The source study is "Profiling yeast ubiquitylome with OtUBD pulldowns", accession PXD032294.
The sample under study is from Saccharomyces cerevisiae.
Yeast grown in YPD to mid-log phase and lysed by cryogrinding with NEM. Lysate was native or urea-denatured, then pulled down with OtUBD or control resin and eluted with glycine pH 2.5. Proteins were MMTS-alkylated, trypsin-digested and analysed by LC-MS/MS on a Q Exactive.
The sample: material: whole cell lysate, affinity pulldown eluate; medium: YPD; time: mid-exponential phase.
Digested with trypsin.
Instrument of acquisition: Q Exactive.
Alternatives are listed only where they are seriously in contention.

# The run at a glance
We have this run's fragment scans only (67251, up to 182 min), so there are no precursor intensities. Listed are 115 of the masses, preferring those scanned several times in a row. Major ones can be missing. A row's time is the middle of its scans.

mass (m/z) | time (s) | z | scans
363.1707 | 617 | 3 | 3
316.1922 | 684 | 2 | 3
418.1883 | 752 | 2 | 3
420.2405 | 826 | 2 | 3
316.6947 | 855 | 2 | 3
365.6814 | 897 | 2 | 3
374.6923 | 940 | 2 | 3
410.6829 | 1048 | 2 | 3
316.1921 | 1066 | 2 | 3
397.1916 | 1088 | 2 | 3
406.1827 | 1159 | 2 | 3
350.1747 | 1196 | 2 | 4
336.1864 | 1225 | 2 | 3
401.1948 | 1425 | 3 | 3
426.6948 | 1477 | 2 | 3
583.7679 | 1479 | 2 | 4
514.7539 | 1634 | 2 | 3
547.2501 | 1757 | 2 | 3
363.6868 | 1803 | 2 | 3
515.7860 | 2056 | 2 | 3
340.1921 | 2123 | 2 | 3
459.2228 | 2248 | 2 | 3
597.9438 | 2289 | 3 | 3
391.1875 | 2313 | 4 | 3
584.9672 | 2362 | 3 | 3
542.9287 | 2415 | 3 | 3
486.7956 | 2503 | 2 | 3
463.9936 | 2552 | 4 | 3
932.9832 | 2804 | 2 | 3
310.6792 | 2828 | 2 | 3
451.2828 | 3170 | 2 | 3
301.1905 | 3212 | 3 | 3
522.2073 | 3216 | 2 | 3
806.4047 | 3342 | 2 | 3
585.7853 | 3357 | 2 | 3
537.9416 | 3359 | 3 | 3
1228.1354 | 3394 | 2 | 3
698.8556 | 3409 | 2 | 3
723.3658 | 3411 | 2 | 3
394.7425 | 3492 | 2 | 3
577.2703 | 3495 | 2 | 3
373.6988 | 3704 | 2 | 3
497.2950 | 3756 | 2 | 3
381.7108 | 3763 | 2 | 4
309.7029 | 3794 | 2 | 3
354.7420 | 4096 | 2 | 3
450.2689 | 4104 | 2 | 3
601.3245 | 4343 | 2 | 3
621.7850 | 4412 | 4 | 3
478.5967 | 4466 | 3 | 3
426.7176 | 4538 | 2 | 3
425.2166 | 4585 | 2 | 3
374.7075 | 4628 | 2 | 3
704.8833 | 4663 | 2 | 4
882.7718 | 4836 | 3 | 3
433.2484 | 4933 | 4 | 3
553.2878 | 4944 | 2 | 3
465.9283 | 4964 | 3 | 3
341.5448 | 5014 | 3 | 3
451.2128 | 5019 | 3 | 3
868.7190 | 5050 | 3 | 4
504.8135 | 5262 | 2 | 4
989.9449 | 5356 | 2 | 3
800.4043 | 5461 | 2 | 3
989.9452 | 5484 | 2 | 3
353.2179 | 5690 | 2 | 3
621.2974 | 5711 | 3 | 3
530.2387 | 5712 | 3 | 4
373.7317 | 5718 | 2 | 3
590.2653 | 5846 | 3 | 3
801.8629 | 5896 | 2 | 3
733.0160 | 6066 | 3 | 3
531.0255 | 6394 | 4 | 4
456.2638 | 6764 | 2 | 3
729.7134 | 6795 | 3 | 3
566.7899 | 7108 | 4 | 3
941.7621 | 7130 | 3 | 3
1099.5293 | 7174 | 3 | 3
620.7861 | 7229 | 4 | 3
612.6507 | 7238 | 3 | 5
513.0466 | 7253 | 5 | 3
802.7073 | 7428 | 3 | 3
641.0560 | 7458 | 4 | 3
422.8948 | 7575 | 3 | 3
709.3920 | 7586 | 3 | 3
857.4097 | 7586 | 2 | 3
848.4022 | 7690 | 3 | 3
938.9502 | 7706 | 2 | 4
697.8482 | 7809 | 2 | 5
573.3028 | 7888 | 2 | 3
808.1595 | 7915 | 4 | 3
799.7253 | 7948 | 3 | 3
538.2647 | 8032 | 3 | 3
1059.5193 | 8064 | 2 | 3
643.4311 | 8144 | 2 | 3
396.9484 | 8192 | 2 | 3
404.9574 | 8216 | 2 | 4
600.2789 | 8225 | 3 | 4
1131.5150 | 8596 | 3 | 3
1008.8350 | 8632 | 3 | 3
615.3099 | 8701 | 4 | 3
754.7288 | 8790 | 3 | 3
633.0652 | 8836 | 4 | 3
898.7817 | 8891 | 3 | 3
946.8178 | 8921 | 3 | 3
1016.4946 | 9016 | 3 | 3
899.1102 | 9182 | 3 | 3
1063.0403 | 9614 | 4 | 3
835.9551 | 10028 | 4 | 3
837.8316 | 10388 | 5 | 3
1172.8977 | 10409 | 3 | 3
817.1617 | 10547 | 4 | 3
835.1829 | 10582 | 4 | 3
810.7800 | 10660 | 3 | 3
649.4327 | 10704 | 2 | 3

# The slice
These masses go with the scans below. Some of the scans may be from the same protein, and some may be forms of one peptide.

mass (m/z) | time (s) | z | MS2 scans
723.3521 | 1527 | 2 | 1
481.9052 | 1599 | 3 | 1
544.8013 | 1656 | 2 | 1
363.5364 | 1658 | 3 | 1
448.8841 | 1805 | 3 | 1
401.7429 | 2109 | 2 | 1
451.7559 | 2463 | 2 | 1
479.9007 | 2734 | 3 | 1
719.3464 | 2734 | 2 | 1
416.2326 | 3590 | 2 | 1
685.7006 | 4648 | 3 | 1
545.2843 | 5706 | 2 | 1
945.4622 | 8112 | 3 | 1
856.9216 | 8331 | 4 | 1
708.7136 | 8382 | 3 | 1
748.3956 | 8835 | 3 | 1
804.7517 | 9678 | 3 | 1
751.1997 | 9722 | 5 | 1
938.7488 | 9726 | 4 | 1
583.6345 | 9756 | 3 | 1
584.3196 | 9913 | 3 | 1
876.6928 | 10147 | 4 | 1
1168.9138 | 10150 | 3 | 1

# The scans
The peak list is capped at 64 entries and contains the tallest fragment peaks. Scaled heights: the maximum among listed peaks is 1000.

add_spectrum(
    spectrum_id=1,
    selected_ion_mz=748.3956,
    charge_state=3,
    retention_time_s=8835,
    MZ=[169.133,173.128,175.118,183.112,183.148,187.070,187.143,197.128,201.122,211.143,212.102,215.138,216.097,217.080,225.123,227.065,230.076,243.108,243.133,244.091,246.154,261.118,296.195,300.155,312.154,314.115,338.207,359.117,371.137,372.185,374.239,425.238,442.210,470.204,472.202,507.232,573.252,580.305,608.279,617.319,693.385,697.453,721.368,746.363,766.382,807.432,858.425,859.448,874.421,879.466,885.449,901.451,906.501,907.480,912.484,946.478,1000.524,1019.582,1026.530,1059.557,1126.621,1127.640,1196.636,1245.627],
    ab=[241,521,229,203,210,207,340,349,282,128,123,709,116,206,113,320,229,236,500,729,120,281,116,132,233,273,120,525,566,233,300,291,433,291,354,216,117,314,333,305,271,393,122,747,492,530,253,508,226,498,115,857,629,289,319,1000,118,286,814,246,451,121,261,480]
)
Best candidate: ELLSLNSQIGELSIENENLK, 90%
Protein: Protein SPA2 (SPA2, P23201)
Assignments: a2 at 215.138 | b2-H2O at 225.123 | b2 at 243.133 | y5-H2O++ at 300.155 | b3-H2O at 338.207 | y3 at 374.239 | b4-H2O at 425.238 | y5 at 617.319 | y6 at 746.363 | y7 at 859.448 | y8 at 946.478 | y9 at 1059.557 | y11 at 1245.627

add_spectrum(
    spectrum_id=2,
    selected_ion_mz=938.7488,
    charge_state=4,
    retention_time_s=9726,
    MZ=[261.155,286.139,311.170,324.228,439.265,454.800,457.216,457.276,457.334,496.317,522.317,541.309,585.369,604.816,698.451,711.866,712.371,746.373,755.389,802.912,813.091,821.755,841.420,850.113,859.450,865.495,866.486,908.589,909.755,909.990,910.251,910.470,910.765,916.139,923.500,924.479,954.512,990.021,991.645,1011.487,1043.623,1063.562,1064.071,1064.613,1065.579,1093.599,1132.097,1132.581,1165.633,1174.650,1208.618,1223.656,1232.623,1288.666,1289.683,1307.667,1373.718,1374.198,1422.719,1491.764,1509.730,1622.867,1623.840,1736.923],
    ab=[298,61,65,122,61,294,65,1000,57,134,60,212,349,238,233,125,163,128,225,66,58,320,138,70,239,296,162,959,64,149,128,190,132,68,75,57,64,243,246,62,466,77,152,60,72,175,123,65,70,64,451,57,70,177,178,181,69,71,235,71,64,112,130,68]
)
Best candidate: LGDVRPLNIDDVDSIIKDFHAELST(ph)PLLKPVNK, 90%; or LGDVRPLNIDDVDSIIKDFHAELS(ph)TPLLKPVNK, 5%
Positional isomers that this scan does not fully resolve.
Protein: Homocitrate synthase, mitochondrial (LYS21, Q12122)
Assignments for the first candidate: y2 at 261.155 | b3 at 286.139 | b6-NH3++ at 311.170 | int. PLL at 324.228 | y4-H2O at 439.265 | y8++ at 454.800 | y4 at 457.276 | y9-H3PO4++ at 496.317 | b5 at 541.309 | y5 at 585.369 | b11++ at 604.816 | y6 at 698.451 | b13++ at 711.866 | b13++ isotope at 712.371 | b14-H2O++ at 746.373 | b14++ at 755.389 | b15-H2O++ at 802.912 | b22+++ at 821.755 | b23+++ at 859.450 | b8 at 865.495 | y8 at 908.589 | y32++++ at 910.470 | b17-H2O++ at 923.500 | b18++ at 990.021 | y9-H3PO4 at 991.645 | b19++ at 1063.562 | b19++ isotope at 1064.071 | y18++ at 1065.579 | b10 at 1093.599 | b20++ at 1132.097 | y20++ at 1165.633 | b11 at 1208.618 | b23++ at 1288.666 | b12-H2O at 1289.683 | b25-H3PO4++ at 1373.718 | b13 at 1422.719 | b14-H2O at 1491.764 | b14 at 1509.730 | b15 at 1622.867

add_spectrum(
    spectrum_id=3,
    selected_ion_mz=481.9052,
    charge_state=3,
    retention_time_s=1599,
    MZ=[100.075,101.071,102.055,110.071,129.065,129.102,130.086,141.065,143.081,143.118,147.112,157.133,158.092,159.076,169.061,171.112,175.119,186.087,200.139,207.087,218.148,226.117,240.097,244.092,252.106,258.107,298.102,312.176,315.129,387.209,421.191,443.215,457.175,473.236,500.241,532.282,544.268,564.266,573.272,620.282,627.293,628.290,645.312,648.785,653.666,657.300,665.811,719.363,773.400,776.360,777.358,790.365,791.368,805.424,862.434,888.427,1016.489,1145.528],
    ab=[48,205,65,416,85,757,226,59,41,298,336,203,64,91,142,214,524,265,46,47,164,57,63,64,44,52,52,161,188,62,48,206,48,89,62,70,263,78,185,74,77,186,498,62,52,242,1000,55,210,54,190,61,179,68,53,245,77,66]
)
Best candidate: IGQEQDKTTMHR, 99%
Protein: Malate dehydrogenase, peroxisomal (MDH3, P32419)
Assignments: imm(Q) at 101.071 | imm(E) at 102.055 | imm(H) at 110.071 | a2 at 143.118 | y1-NH3 at 158.092 | b2 at 171.112 | y1 at 175.119 | int. GQ at 186.087 | int. QE-H2O at 240.097 | int. QD at 244.092 | int. QE at 258.107 | y2 at 312.176 | int. GQE at 315.129 | y6++ at 387.209 | y3 at 443.215 | int. QDKT at 473.236 | y8-NH3++ at 500.241 | y4 at 544.268 | y9-H2O++ at 564.266 | y9++ at 573.272 | y5-H2O at 627.293 | y5-NH3 at 628.290 | y5 at 645.312 | y11-NH3++ at 657.300 | y11++ at 665.811 | y6 at 773.400 | y7 at 888.427 | y8 at 1016.489 | y9 at 1145.528

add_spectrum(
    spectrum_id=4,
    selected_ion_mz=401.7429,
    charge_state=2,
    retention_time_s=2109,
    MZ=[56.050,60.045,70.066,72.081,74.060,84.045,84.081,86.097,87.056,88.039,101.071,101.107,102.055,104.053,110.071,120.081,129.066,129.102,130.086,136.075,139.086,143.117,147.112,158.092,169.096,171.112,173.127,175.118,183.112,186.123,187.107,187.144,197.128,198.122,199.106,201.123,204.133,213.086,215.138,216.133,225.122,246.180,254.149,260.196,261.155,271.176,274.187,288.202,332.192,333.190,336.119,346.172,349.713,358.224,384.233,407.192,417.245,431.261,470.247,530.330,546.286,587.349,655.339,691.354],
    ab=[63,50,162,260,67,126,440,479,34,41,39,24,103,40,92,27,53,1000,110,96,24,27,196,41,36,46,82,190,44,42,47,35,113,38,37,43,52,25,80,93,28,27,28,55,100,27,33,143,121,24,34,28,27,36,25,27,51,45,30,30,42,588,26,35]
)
Best candidate: SKGIEIR, 99%
Protein: Homocitrate synthase, mitochondrial (LYS21, Q12122) (or a close relative)
Assignments: a1 at 60.045 | imm(E-H2O) at 84.045 | imm(K-NH3) at 84.081 | imm(L/I) at 86.097 | imm(K) at 101.107 | imm(E) at 102.055 | y1-NH3 at 158.092 | y1 at 175.118 | b2-H2O at 198.122 | b2-NH3 at 199.106 | b2 at 216.133 | y2-NH3 at 271.176 | y2 at 288.202 | y6-NH3++ at 349.713 | y6++ at 358.224 | y3 at 417.245 | y4 at 530.330 | y5 at 587.349

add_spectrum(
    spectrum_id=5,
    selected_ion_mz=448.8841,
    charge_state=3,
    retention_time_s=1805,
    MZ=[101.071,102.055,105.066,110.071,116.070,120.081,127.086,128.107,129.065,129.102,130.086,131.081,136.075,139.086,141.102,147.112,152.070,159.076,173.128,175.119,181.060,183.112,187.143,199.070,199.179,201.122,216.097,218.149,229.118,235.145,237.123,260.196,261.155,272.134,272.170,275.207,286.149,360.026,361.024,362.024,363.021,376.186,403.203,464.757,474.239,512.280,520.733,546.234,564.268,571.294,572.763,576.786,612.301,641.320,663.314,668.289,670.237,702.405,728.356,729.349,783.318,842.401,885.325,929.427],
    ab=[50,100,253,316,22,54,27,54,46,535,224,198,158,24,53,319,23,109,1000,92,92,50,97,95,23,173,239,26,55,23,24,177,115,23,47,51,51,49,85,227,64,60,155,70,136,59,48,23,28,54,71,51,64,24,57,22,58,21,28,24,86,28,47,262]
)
Best candidate: SISQSNSEHDIK, 99%
Protein: Benzil reductase ((S)-benzoin forming) IRC24 (IRC24, P40580)
Assignments: imm(Q) at 101.071 | imm(E) at 102.055 | imm(H) at 110.071 | y1-H2O at 129.102 | y1-NH3 at 130.086 | y1 at 147.112 | a2 at 173.128 | b2-H2O at 183.112 | b2 at 201.122 | int. SQ at 216.097 | int. DI at 229.118 | y2 at 260.196 | y4 at 512.280 | y9-NH3++ at 520.733 | y10++ at 572.763 | y5 at 641.320 | y6 at 728.356 | y7 at 842.401 | y8 at 929.427

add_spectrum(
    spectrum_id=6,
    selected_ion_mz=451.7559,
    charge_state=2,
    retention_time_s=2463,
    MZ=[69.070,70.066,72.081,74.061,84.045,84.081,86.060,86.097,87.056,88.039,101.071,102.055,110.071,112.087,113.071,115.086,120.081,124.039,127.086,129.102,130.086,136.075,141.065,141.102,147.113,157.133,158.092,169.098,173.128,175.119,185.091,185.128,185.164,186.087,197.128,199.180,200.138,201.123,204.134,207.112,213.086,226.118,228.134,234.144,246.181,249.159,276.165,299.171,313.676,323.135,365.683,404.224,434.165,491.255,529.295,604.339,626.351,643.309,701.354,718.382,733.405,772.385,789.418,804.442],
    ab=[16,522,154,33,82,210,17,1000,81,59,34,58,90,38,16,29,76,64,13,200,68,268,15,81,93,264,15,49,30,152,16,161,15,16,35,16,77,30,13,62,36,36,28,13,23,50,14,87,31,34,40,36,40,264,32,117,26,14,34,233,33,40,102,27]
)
Best candidate: LANLSQTR, 99%
Protein: Protein SPA2 (SPA2, P23201)
Assignments: imm(T) at 74.061 | imm(Q-NH3) at 84.045 | imm(L/I) at 86.097 | imm(N) at 87.056 | imm(Q) at 101.071 | imm(R-NH3) at 112.087 | a2 at 157.133 | y1-NH3 at 158.092 | int. LS-CO at 173.128 | y1 at 175.119 | b2 at 185.128 | int. AN at 186.087 | int. NL-CO at 200.138 | int. LS at 201.123 | int. NL at 228.134 | y2 at 276.165 | b3 at 299.171 | y3 at 404.224 | y4 at 491.255 | y5 at 604.339 | y6-NH3 at 701.354 | y6 at 718.382 | y7-NH3 at 772.385 | y7 at 789.418

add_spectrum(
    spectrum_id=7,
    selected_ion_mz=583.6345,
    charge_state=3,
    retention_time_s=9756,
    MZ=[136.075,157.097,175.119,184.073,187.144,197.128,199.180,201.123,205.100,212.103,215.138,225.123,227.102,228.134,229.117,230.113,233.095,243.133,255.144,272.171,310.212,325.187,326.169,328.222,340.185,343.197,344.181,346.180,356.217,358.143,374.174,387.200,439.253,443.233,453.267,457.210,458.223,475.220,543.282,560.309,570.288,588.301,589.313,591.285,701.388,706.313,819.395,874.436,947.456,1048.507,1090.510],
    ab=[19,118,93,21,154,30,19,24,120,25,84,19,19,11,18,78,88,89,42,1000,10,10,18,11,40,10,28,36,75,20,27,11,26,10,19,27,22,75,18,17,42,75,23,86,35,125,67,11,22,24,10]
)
Best candidate: TMLELITQLDGFDPR, 99%
Protein: 26S proteasome regulatory subunit 7 homolog (RPT1, P33299)
Assignments: y1 at 175.119 | int. IT-CO at 187.144 | int. IT-H2O at 197.128 | int. LD-CO at 201.123 | a2 at 205.100 | int. TQ-H2O at 212.103 | int. IT at 215.138 | int. LE-H2O at 225.123 | int. LD at 229.117 | int. TQ at 230.113 | b2 at 233.095 | int. LE at 243.133 | y2-NH3 at 255.144 | y2 at 272.171 | int. LIT-H2O at 310.212 | int. ITQ-H2O at 325.187 | int. LIT at 328.222 | int. ITQ at 343.197 | b3 at 346.180 | int. LEL at 356.217 | int. MLE at 374.174 | y3 at 387.200 | b4-H2O at 457.210 | int. TQLD at 458.223 | b4 at 475.220 | a5 at 560.309 | b5-H2O at 570.288 | b5 at 588.301 | y5 at 591.285 | b6 at 701.388 | y6 at 706.313 | y7 at 819.395 | y8 at 947.456 | y9 at 1048.507

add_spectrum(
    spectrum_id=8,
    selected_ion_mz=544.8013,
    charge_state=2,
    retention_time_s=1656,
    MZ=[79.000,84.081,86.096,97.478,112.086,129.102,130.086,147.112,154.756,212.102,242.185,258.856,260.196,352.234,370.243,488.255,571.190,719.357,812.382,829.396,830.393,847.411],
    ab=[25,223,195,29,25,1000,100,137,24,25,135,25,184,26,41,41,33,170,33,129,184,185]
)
Best candidate: LKQTENDLK, 99%
Protein: 26S proteasome regulatory subunit 7 homolog (RPT1, P33299)
Assignments: imm(K-NH3) at 84.081 | imm(L/I) at 86.096 | y1-H2O at 129.102 | y1-NH3 at 130.086 | y1 at 147.112 | b2 at 242.185 | y2 at 260.196 | b3-H2O at 352.234 | b3 at 370.243 | y8++ at 488.255 | y6 at 719.357 | b7-NH3 at 812.382 | b7 at 829.396 | y7-NH3 at 830.393 | y7 at 847.411

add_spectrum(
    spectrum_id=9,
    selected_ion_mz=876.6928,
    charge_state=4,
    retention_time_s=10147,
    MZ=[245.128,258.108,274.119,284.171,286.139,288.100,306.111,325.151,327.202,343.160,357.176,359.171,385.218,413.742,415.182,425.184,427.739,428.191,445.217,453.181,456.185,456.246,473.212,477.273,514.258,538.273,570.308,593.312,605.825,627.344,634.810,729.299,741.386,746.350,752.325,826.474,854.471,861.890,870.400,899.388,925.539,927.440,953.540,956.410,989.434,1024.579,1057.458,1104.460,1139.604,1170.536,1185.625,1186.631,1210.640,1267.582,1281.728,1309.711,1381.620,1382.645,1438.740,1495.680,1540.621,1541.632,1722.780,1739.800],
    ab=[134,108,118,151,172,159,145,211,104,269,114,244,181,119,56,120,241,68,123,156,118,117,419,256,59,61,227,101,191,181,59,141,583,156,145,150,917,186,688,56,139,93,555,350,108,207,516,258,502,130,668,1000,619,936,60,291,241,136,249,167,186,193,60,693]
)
Best candidate: IRDIENLVADAVEVNIPFNNPITGFC(mmts)AFTHK, 99%
Protein: Homocitrate synthase, mitochondrial (LYS21, Q12122) (or a close relative)
Assignments: int. PF at 245.128 | int. ADA at 258.108 | y2 at 284.171 | int. VAD at 286.139 | int. EVN-H2O at 325.151 | int. NLV at 327.202 | int. EVN at 343.160 | int. IEN at 357.176 | int. PFN at 359.171 | b3 at 385.218 | int. DAVE at 415.182 | b7++ at 427.739 | int. ENLV at 456.246 | int. PFNN at 473.212 | b8++ at 477.273 | int. RDIE at 514.258 | b10++ at 570.308 | b11++ at 605.825 | b5 at 627.344 | b6 at 741.386 | y6 at 752.325 | a7 at 826.474 | b7 at 854.471 | y15-NH3++ at 861.890 | y15++ at 870.400 | y7 at 899.388 | a8 at 925.539 | b8 at 953.540 | y8 at 956.410 | b9 at 1024.579 | y9 at 1057.458 | b10 at 1139.604 | y10 at 1170.536 | b11 at 1210.640 | y11 at 1267.582 | b12 at 1309.711 | b13 at 1438.740 | y13 at 1495.680 | y15-NH3 at 1722.780 | y15 at 1739.800

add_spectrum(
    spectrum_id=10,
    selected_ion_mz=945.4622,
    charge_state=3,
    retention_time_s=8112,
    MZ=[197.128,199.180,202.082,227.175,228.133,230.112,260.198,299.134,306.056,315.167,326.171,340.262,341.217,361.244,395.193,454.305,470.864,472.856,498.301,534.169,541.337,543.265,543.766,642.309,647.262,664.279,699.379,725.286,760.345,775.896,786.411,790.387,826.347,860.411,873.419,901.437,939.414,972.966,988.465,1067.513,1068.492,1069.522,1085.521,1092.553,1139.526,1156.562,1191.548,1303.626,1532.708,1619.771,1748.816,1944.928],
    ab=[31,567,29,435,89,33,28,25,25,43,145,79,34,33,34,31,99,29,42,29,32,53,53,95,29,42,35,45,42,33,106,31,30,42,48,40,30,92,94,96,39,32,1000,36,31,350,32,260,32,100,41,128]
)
Best candidate: IILNSSC(mmts)LPVESTQFAPSDSNSHTLK, 99%
Protein: Coatomer subunit gamma (SEC21, P32074)
Assignments: int. PV at 197.128 | a2 at 199.180 | int. NS at 202.082 | b2 at 227.175 | int. LN at 228.133 | int. TQ at 230.112 | y2 at 260.198 | int. LNS at 315.167 | int. PVE at 326.171 | b3 at 340.262 | int. ILN at 341.217 | y3 at 361.244 | b4 at 454.305 | y4 at 498.301 | b5 at 541.337 | y10++ at 543.265 | y10++ isotope at 543.766 | int. PVESTQ at 642.309 | y6 at 699.379 | b7-NH3 at 760.345 | y7 at 786.411 | b8-NH3 at 873.419 | y8 at 901.437 | y18++ at 972.966 | y9 at 988.465 | y10-H2O at 1067.513 | y10-NH3 at 1068.492 | y10 at 1085.521 | y11-NH3 at 1139.526 | y11 at 1156.562 | y12 at 1303.626 | y15 at 1619.771 | y16 at 1748.816 | y18 at 1944.928

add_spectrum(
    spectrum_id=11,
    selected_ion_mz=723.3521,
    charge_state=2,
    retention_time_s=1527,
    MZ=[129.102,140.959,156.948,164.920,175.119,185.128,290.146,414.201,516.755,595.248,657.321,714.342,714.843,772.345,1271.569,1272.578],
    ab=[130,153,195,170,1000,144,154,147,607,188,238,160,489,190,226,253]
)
Best candidate: IANDKDDEVRDR, 99%
Protein: Coatomer subunit gamma (SEC21, P32074)
Assignments: y1 at 175.119 | b2 at 185.128 | y2 at 290.146 | b4 at 414.201 | y8++ at 516.755 | b6 at 657.321 | parent-H2O++ at 714.342 | parent-NH3++ at 714.843 | b7 at 772.345

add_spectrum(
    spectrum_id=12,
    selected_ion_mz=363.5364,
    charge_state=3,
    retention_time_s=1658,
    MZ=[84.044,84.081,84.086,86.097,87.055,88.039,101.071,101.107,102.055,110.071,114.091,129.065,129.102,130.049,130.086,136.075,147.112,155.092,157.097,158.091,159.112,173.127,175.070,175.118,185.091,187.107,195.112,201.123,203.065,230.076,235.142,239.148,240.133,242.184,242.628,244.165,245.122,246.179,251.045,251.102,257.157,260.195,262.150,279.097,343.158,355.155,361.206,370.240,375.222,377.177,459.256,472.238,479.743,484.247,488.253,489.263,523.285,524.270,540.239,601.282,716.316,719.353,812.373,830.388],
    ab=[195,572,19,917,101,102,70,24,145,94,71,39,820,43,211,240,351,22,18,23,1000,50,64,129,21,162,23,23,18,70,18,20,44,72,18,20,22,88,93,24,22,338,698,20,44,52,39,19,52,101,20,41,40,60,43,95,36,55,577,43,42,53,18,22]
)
The same neutral mass as scan 8, in a different charge state and at about the same time. The peaks in common include scan 8's b2, b3, y1, y2, y6 and y8++.
Best candidate: LKQTENDLK, 99%
Protein: 26S proteasome regulatory subunit 7 homolog (RPT1, P33299)
Assignments: imm(E-H2O) at 84.044 | imm(K-NH3) at 84.081 | imm(L/I) at 86.097 | imm(N) at 87.055 | imm(D) at 88.039 | imm(Q) at 101.071 | imm(K) at 101.107 | imm(E) at 102.055 | y1-H2O at 129.102 | y1-NH3 at 130.086 | y1 at 147.112 | b2 at 242.184 | y2 at 260.195 | int. NDL at 343.158 | b3 at 370.240 | y3 at 375.222 | y4-NH3 at 472.238 | y8-NH3++ at 479.743 | y8++ at 488.253 | y4 at 489.263 | y5-NH3 at 601.282 | y6 at 719.353 | b7-NH3 at 812.373 | y7-NH3 at 830.388

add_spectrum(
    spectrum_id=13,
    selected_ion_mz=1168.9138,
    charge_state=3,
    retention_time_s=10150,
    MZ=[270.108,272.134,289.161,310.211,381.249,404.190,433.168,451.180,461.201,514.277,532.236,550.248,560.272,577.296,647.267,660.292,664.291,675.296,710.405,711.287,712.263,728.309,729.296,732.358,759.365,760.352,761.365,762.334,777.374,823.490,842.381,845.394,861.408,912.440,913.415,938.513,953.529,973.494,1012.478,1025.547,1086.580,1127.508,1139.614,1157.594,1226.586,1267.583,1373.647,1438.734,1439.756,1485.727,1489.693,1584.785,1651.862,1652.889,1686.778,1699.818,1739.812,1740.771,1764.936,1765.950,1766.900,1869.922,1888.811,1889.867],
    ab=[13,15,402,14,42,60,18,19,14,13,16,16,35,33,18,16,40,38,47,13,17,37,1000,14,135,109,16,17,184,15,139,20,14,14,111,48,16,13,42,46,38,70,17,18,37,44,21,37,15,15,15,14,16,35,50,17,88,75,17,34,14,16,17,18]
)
Best candidate: IRDIENLVADAVEVNIPFN(deam)NPITGFC(mmts)AFTHK, 30%; or IRDIENLVADAVEVNIPFNN(deam)PITGFC(mmts)AFTHK, 30%
Protein: Homocitrate synthase, mitochondrial (LYS21, Q12122) (or a close relative), if the peptide is right
Assignments for the first candidate: y4-H2O at 514.277 | b8 at 953.529 | b10 at 1139.614 | y11 at 1267.583 | y25-H2O++ at 1373.647 | b13 at 1438.734 | b15 at 1651.862 | y15 at 1740.771 | b16 at 1764.936 | b16 isotope at 1765.950

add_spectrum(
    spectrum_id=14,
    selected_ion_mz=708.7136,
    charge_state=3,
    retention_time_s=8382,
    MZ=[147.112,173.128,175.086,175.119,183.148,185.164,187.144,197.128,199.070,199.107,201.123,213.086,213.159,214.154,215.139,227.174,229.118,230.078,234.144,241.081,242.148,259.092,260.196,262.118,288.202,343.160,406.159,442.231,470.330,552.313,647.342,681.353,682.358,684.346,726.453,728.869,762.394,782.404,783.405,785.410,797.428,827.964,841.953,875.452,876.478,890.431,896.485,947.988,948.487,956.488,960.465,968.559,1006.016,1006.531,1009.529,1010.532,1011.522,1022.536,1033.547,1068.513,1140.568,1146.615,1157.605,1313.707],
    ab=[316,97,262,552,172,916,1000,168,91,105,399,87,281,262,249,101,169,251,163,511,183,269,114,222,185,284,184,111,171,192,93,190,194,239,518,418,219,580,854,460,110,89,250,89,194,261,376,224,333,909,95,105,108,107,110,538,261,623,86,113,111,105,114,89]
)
Best candidate: IVNDLIYRDPQLFSQFR, 99%
Protein: Coatomer subunit gamma (SEC21, P32074)
Assignments: y1 at 175.119 | a2 at 185.164 | b2 at 213.159 | int. NDL at 343.160 | b4 at 442.231 | y10++ at 647.342 | y5 at 684.346 | y11++ at 728.869 | y12++ at 785.410 | y6 at 797.428 | y13++ at 841.953 | y15++ at 956.488 | y16++ at 1006.016 | y8 at 1022.536

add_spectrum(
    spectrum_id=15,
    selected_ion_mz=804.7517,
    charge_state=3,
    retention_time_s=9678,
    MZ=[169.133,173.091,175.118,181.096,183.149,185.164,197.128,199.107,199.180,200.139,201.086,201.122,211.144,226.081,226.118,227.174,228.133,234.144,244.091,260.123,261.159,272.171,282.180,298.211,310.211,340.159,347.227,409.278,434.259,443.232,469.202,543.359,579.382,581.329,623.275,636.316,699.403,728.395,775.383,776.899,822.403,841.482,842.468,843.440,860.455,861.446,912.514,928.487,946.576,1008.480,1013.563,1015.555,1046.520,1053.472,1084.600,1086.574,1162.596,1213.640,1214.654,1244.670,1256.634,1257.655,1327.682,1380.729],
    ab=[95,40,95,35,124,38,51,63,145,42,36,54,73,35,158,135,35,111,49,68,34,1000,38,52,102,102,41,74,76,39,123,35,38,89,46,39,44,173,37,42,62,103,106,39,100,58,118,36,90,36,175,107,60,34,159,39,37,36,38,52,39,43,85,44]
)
Best candidate: LLAQGETFPQNEATALFFSISK, 99%
Protein: Coatomer subunit gamma (SEC21, P32074)
Assignments: a2 at 199.180 | b2 at 227.174 | y2 at 234.144 | b3 at 298.211 | int. PQN at 340.159 | y3 at 347.227 | y4 at 434.259 | int. PQNE at 469.202 | y5 at 581.329 | y6 at 728.395 | y14++ at 776.899 | y7 at 841.482 | y8 at 912.514 | y9 at 1013.563 | y10 at 1084.600 | y11 at 1213.640 | y12 at 1327.682

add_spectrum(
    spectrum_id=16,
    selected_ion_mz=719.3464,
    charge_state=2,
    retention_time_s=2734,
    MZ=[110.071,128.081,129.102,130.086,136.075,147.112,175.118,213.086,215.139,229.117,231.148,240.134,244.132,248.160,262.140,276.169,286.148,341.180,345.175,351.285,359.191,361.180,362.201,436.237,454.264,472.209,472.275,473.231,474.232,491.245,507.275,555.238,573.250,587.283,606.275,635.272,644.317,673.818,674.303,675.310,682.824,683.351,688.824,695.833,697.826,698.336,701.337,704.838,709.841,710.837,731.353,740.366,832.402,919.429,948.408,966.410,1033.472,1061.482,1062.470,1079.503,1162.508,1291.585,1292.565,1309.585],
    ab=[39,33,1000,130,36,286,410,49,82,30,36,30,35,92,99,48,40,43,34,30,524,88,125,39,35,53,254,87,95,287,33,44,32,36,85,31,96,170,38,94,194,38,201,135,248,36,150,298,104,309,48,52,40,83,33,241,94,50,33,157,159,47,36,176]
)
Best candidate: KFENSTSGDLPDK, 99%
Protein: Coatomer subunit gamma (SEC21, P32074)
Assignments: y1-H2O at 129.102 | y1-NH3 at 130.086 | y1 at 147.112 | y2-H2O at 244.132 | y2 at 262.140 | b2 at 276.169 | y3-H2O at 341.180 | y3 at 359.191 | y4-H2O at 454.264 | y4 at 472.275 | y11-NH3++ at 573.250 | y6 at 644.317 | parent-NH3++ at 710.837 | y7 at 731.353 | y8 at 832.402 | y9 at 919.429 | b9-H2O at 948.408 | b9 at 966.410 | y10 at 1033.472 | b10-H2O at 1061.482 | b10-NH3 at 1062.470 | b10 at 1079.503 | y11 at 1162.508 | b12 at 1291.585 | y12-NH3 at 1292.565 | y12 at 1309.585

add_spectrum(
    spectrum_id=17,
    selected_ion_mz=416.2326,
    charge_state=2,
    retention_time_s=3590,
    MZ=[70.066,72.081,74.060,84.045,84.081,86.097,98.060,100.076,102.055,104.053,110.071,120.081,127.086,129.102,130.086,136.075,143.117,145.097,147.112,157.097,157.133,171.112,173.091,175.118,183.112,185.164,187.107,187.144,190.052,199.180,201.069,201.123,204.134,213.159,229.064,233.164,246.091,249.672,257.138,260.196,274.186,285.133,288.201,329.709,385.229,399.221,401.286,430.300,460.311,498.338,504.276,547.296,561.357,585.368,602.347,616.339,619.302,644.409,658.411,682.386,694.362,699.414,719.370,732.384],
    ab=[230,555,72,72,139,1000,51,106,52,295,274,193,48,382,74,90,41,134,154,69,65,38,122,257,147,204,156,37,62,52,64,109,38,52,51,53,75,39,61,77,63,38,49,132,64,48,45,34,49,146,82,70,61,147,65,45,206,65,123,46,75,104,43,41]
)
Best candidate: MNSPILR at M+1, 90%; or VLDITDR, 5%
Another sequence also explains some of the peaks.
Protein: Protein DSE1 (DSE1, P40077)
Assignments for the first candidate: imm(P) at 70.066 | imm(L/I) at 86.097 | imm(M) at 104.053 | y1 at 175.118 | b2-NH3 at 229.064 | b2 at 246.091 | y4++ at 249.672 | y2 at 288.201 | y3 at 401.286 | y4 at 498.338 | y5 at 585.368 | y6-NH3 at 682.386 | y6 at 699.414

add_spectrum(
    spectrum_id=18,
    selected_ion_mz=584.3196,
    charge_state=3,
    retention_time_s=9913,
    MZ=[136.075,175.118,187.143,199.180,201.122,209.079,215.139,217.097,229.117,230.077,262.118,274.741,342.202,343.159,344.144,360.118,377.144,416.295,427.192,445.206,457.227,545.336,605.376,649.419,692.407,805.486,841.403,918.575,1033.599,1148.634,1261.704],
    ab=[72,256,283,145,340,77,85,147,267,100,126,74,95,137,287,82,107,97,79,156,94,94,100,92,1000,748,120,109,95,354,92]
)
Best candidate: FNDLLDDILFEIKR, 99%
Protein: Protein SPA2 (SPA2, P23201)
Assignments: y1 at 175.118 | int. DL-CO at 201.122 | int. DL at 229.117 | int. ND at 230.077 | b2 at 262.118 | int. DLL at 342.202 | int. NDL at 343.159 | int. LDD at 344.144 | b3-NH3 at 360.118 | b3 at 377.144 | y3 at 416.295 | int. DLLD at 457.227 | y4 at 545.336 | y5 at 692.407 | y6 at 805.486 | y7 at 918.575 | y8 at 1033.599 | y9 at 1148.634 | y10 at 1261.704

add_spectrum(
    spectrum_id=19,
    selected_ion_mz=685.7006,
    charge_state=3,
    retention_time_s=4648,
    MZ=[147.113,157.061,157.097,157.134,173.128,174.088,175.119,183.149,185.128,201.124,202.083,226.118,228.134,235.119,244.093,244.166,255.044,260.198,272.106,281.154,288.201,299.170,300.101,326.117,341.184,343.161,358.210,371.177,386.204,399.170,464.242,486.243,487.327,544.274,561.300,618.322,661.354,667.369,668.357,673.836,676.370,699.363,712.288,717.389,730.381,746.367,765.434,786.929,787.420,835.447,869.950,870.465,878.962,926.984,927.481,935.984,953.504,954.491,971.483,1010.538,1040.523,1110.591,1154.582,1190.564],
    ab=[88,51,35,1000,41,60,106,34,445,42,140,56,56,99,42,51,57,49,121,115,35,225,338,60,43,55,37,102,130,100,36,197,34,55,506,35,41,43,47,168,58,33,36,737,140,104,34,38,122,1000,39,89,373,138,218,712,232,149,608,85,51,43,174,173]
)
Best candidate: AINSPIIRPSSSN(deam)GVPTTSR, 95%
Protein: Protein SPA2 (SPA2, P23201)
Assignments: int. GV at 157.097 | a2 at 157.134 | int. NS-CO at 174.088 | y1 at 175.119 | b2 at 185.128 | int. NS at 202.083 | int. IN at 228.134 | y5++ at 281.154 | b3 at 299.170 | a4 at 358.210 | b4 at 386.204 | y4 at 464.242 | y5-NH3 at 544.274 | y5 at 561.300 | y13++ at 673.836 | y7 at 717.389 | y14++ at 730.381 | b16-H2O++ at 787.420 | y16++ at 835.447 | y17-H2O++ at 869.950 | y17++ at 878.962 | y18-H2O++ at 926.984 | y18-H2O++ isotope at 927.481 | y18++ at 935.984 | y12 at 1190.564

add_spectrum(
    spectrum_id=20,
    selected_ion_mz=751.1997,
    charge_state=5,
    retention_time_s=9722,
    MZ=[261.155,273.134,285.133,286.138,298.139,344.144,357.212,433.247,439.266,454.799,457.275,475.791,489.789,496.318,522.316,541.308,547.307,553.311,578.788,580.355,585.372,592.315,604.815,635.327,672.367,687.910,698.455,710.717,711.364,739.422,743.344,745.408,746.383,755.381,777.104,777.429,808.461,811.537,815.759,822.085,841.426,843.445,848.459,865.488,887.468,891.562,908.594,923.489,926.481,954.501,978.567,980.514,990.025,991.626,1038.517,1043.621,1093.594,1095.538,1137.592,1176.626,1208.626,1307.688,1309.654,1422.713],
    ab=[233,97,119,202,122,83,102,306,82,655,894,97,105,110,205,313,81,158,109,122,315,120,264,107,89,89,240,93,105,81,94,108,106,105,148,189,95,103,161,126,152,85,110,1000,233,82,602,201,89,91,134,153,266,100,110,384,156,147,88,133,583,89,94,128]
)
The same neutral mass as scan 2, at another charge and at about the same time. Recurring here: that scan's b14++, b18++, y2, y4, y5, y6, y8 and y8++.
Best candidate: LGDVRPLNIDDVDSIIKDFHAELST(ph)PLLKPVNK, 85%; or LGDVRPLNIDDVDSIIKDFHAELS(ph)TPLLKPVNK, 10%
Positional isomers that this scan does not fully resolve.
Protein: Homocitrate synthase, mitochondrial (LYS21, Q12122)
Assignments for the first candidate: y2 at 261.155 | int. FH at 285.133 | b3 at 286.138 | int. IDD at 344.144 | int. IKD at 357.212 | b8++ at 433.247 | y4-H2O at 439.266 | y8++ at 454.799 | y4 at 457.275 | b9++ at 489.789 | y9-H3PO4++ at 496.318 | b5 at 541.308 | b10++ at 547.307 | y5 at 585.372 | b11++ at 604.815 | y6 at 698.455 | y18+++ at 710.717 | y13++ at 745.408 | b14-H2O++ at 746.383 | b14++ at 755.381 | y20+++ at 777.429 | y7 at 811.537 | y21+++ at 815.759 | b8-NH3 at 848.459 | b8 at 865.488 | y15++ at 887.468 | y8-NH3 at 891.562 | y8 at 908.594 | b9 at 978.567 | b18++ at 990.025 | y9-H3PO4 at 991.626 | b10 at 1093.594 | y10 at 1176.626 | b11 at 1208.626 | b12 at 1307.688 | b13 at 1422.713

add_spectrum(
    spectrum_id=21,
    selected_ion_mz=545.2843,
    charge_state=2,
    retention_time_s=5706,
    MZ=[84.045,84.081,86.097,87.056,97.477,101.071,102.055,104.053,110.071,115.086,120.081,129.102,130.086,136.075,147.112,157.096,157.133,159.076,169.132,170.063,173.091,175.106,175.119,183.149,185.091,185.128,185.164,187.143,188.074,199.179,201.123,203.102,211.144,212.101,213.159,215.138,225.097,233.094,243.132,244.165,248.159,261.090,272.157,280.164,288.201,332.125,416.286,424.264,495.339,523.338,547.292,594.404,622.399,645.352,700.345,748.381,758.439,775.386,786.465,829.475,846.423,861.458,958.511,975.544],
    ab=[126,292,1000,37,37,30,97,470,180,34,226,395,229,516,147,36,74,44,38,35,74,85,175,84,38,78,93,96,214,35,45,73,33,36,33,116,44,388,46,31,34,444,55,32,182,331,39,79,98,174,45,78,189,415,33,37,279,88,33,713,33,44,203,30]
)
Best candidate: MEALVEEIR, 99%
Protein: Benzil reductase ((S)-benzoin forming) IRC24 (IRC24, P40580)
Assignments: imm(E-H2O) at 84.045 | imm(L/I) at 86.097 | imm(E) at 102.055 | imm(M) at 104.053 | int. AL-CO at 157.133 | y1 at 175.119 | int. AL at 185.128 | int. LV-CO at 185.164 | int. LV at 213.159 | int. EI-CO at 215.138 | a2 at 233.094 | int. EI at 243.132 | b2 at 261.090 | y2 at 288.201 | b3 at 332.125 | y5 at 645.352 | y6 at 758.439 | y7 at 829.475 | y8 at 958.511

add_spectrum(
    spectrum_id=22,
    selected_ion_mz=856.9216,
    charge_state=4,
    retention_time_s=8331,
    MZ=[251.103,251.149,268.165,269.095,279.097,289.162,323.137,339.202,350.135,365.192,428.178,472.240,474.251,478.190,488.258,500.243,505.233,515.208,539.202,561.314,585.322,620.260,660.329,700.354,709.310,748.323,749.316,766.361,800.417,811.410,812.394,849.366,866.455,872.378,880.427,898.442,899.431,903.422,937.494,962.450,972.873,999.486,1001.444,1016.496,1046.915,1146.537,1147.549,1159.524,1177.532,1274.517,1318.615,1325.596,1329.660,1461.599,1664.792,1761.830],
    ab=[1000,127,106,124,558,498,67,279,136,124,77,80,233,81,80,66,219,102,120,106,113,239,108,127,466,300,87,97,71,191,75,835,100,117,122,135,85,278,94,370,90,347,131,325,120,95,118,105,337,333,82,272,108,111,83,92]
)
Best candidate: LHNPVSYSPSNEPIQPSSSLLSQLTQDTDNR, 99%
Protein: Uncharacterized protein YEL043W (YEL043W, P32618)
Assignments: b2 at 251.149 | y2 at 289.162 | int. PIQ at 339.202 | b3 at 365.192 | int. PSNE at 428.178 | int. PSSSL at 472.240 | y4 at 505.233 | b5 at 561.314 | int. PSSSLL at 585.322 | y5 at 620.260 | y6 at 748.323 | b7 at 811.410 | y7 at 849.366 | b8-H2O at 880.427 | b8 at 898.442 | y8 at 962.450 | y10-H2O at 1159.524 | y10 at 1177.532 | b12 at 1325.596 | y15 at 1664.792 | y16 at 1761.830

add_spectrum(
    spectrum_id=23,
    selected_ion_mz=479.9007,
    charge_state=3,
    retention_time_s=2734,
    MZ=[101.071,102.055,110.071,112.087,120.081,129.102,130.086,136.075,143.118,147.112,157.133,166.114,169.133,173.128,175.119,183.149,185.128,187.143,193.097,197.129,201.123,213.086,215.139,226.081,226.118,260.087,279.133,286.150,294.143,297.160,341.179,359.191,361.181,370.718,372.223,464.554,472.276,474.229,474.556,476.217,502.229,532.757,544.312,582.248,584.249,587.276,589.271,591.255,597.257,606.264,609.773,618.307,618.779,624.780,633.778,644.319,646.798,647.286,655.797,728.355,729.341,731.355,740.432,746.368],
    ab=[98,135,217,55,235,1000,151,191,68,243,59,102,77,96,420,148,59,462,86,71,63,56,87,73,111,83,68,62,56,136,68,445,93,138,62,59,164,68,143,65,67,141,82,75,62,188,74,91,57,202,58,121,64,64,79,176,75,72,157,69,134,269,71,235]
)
The same neutral mass as scan 16, at another charge and at about the same time. Shared peaks include that scan's y1, y3, y4, y6 and y7.
Best candidate: KFENSTSGDLPDK, 90%
Protein: Coatomer subunit gamma (SEC21, P32074)
Assignments: imm(E) at 102.055 | imm(F) at 120.081 | y1-H2O at 129.102 | y1-NH3 at 130.086 | y1 at 147.112 | int. SGD at 260.087 | y3-H2O at 341.179 | y3 at 359.191 | y4 at 472.276 | b4-NH3 at 502.229 | y6 at 644.319 | y7 at 731.355

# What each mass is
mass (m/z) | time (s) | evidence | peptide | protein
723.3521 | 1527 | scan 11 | IANDKDDEVRDR | SEC21
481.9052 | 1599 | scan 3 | IGQEQDKTTMHR | MDH3
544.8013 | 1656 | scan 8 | LKQTENDLK | RPT1
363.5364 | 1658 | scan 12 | LKQTENDLK | RPT1
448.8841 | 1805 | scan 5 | SISQSNSEHDIK | IRC24
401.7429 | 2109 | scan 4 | SKGIEIR | LYS21 (or a close relative)
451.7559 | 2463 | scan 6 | LANLSQTR | SPA2
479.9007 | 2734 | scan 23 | KFENSTSGDLPDK | SEC21
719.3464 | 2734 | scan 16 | KFENSTSGDLPDK | SEC21
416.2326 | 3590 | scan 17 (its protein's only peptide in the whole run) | MNSPILR at M+1 | DSE1 (rests on one peptide)
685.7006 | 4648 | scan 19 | AINSPIIRPSSSN(deam)GVPTTSR | SPA2
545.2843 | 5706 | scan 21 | MEALVEEIR | IRC24
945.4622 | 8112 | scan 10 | IILNSSC(mmts)LPVESTQFAPSDSNSHTLK | SEC21
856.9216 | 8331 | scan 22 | LHNPVSYSPSNEPIQPSSSLLSQLTQDTDNR | YEL043W
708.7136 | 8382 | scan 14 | IVNDLIYRDPQLFSQFR | SEC21
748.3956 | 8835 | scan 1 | ELLSLNSQIGELSIENENLK | SPA2
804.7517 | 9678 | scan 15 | LLAQGETFPQNEATALFFSISK | SEC21
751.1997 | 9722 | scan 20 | LGDVRPLNIDDVDSIIKDFHAELST(ph)PLLKPVNK (site uncertain) | LYS21
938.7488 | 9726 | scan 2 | LGDVRPLNIDDVDSIIKDFHAELST(ph)PLLKPVNK (site uncertain) | LYS21
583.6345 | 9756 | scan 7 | TMLELITQLDGFDPR | RPT1
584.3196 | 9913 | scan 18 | FNDLLDDILFEIKR | SPA2
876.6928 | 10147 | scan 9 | IRDIENLVADAVEVNIPFNNPITGFC(mmts)AFTHK | LYS21 (or a close relative)
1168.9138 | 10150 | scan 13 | IRDIENLVADAVEVNIPFN(deam)NPITGFC(mmts)AFTHK (only a guess) | LYS21 (or a close relative), if the peptide is right

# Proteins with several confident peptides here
- Scans 1, 6, 18 and 19: 4 peptides of Protein SPA2 (SPA2, P23201). These scans cover residues 98-119, 351-370 and 596-615 of its 1466 residues.
- Scans 2, 4, 9 and 20: 3 peptides of Homocitrate synthase, mitochondrial (LYS21, Q12122). These scans cover residues 159-165, 289-319 and 386-418 of its 440 residues. 2 of the peptides could also come from a close relative. Scan 13 may belong here too.
- Scans 5 and 21: 2 peptides of Benzil reductase ((S)-benzoin forming) IRC24 (IRC24, P40580). These scans cover residues 66-74 and 95-106 of its 263 residues.
- Scans 7, 8 and 12: 2 peptides of 26S proteasome regulatory subunit 7 homolog (RPT1, P33299). These scans cover residues 49-57 and 332-346 of its 467 residues.
- Scans 10, 11, 14, 15, 16 and 23: 5 peptides of Coatomer subunit gamma (SEC21, P32074). These scans cover residues 8-20, 51-72, 249-265, 537-548 and 862-887 of its 935 residues.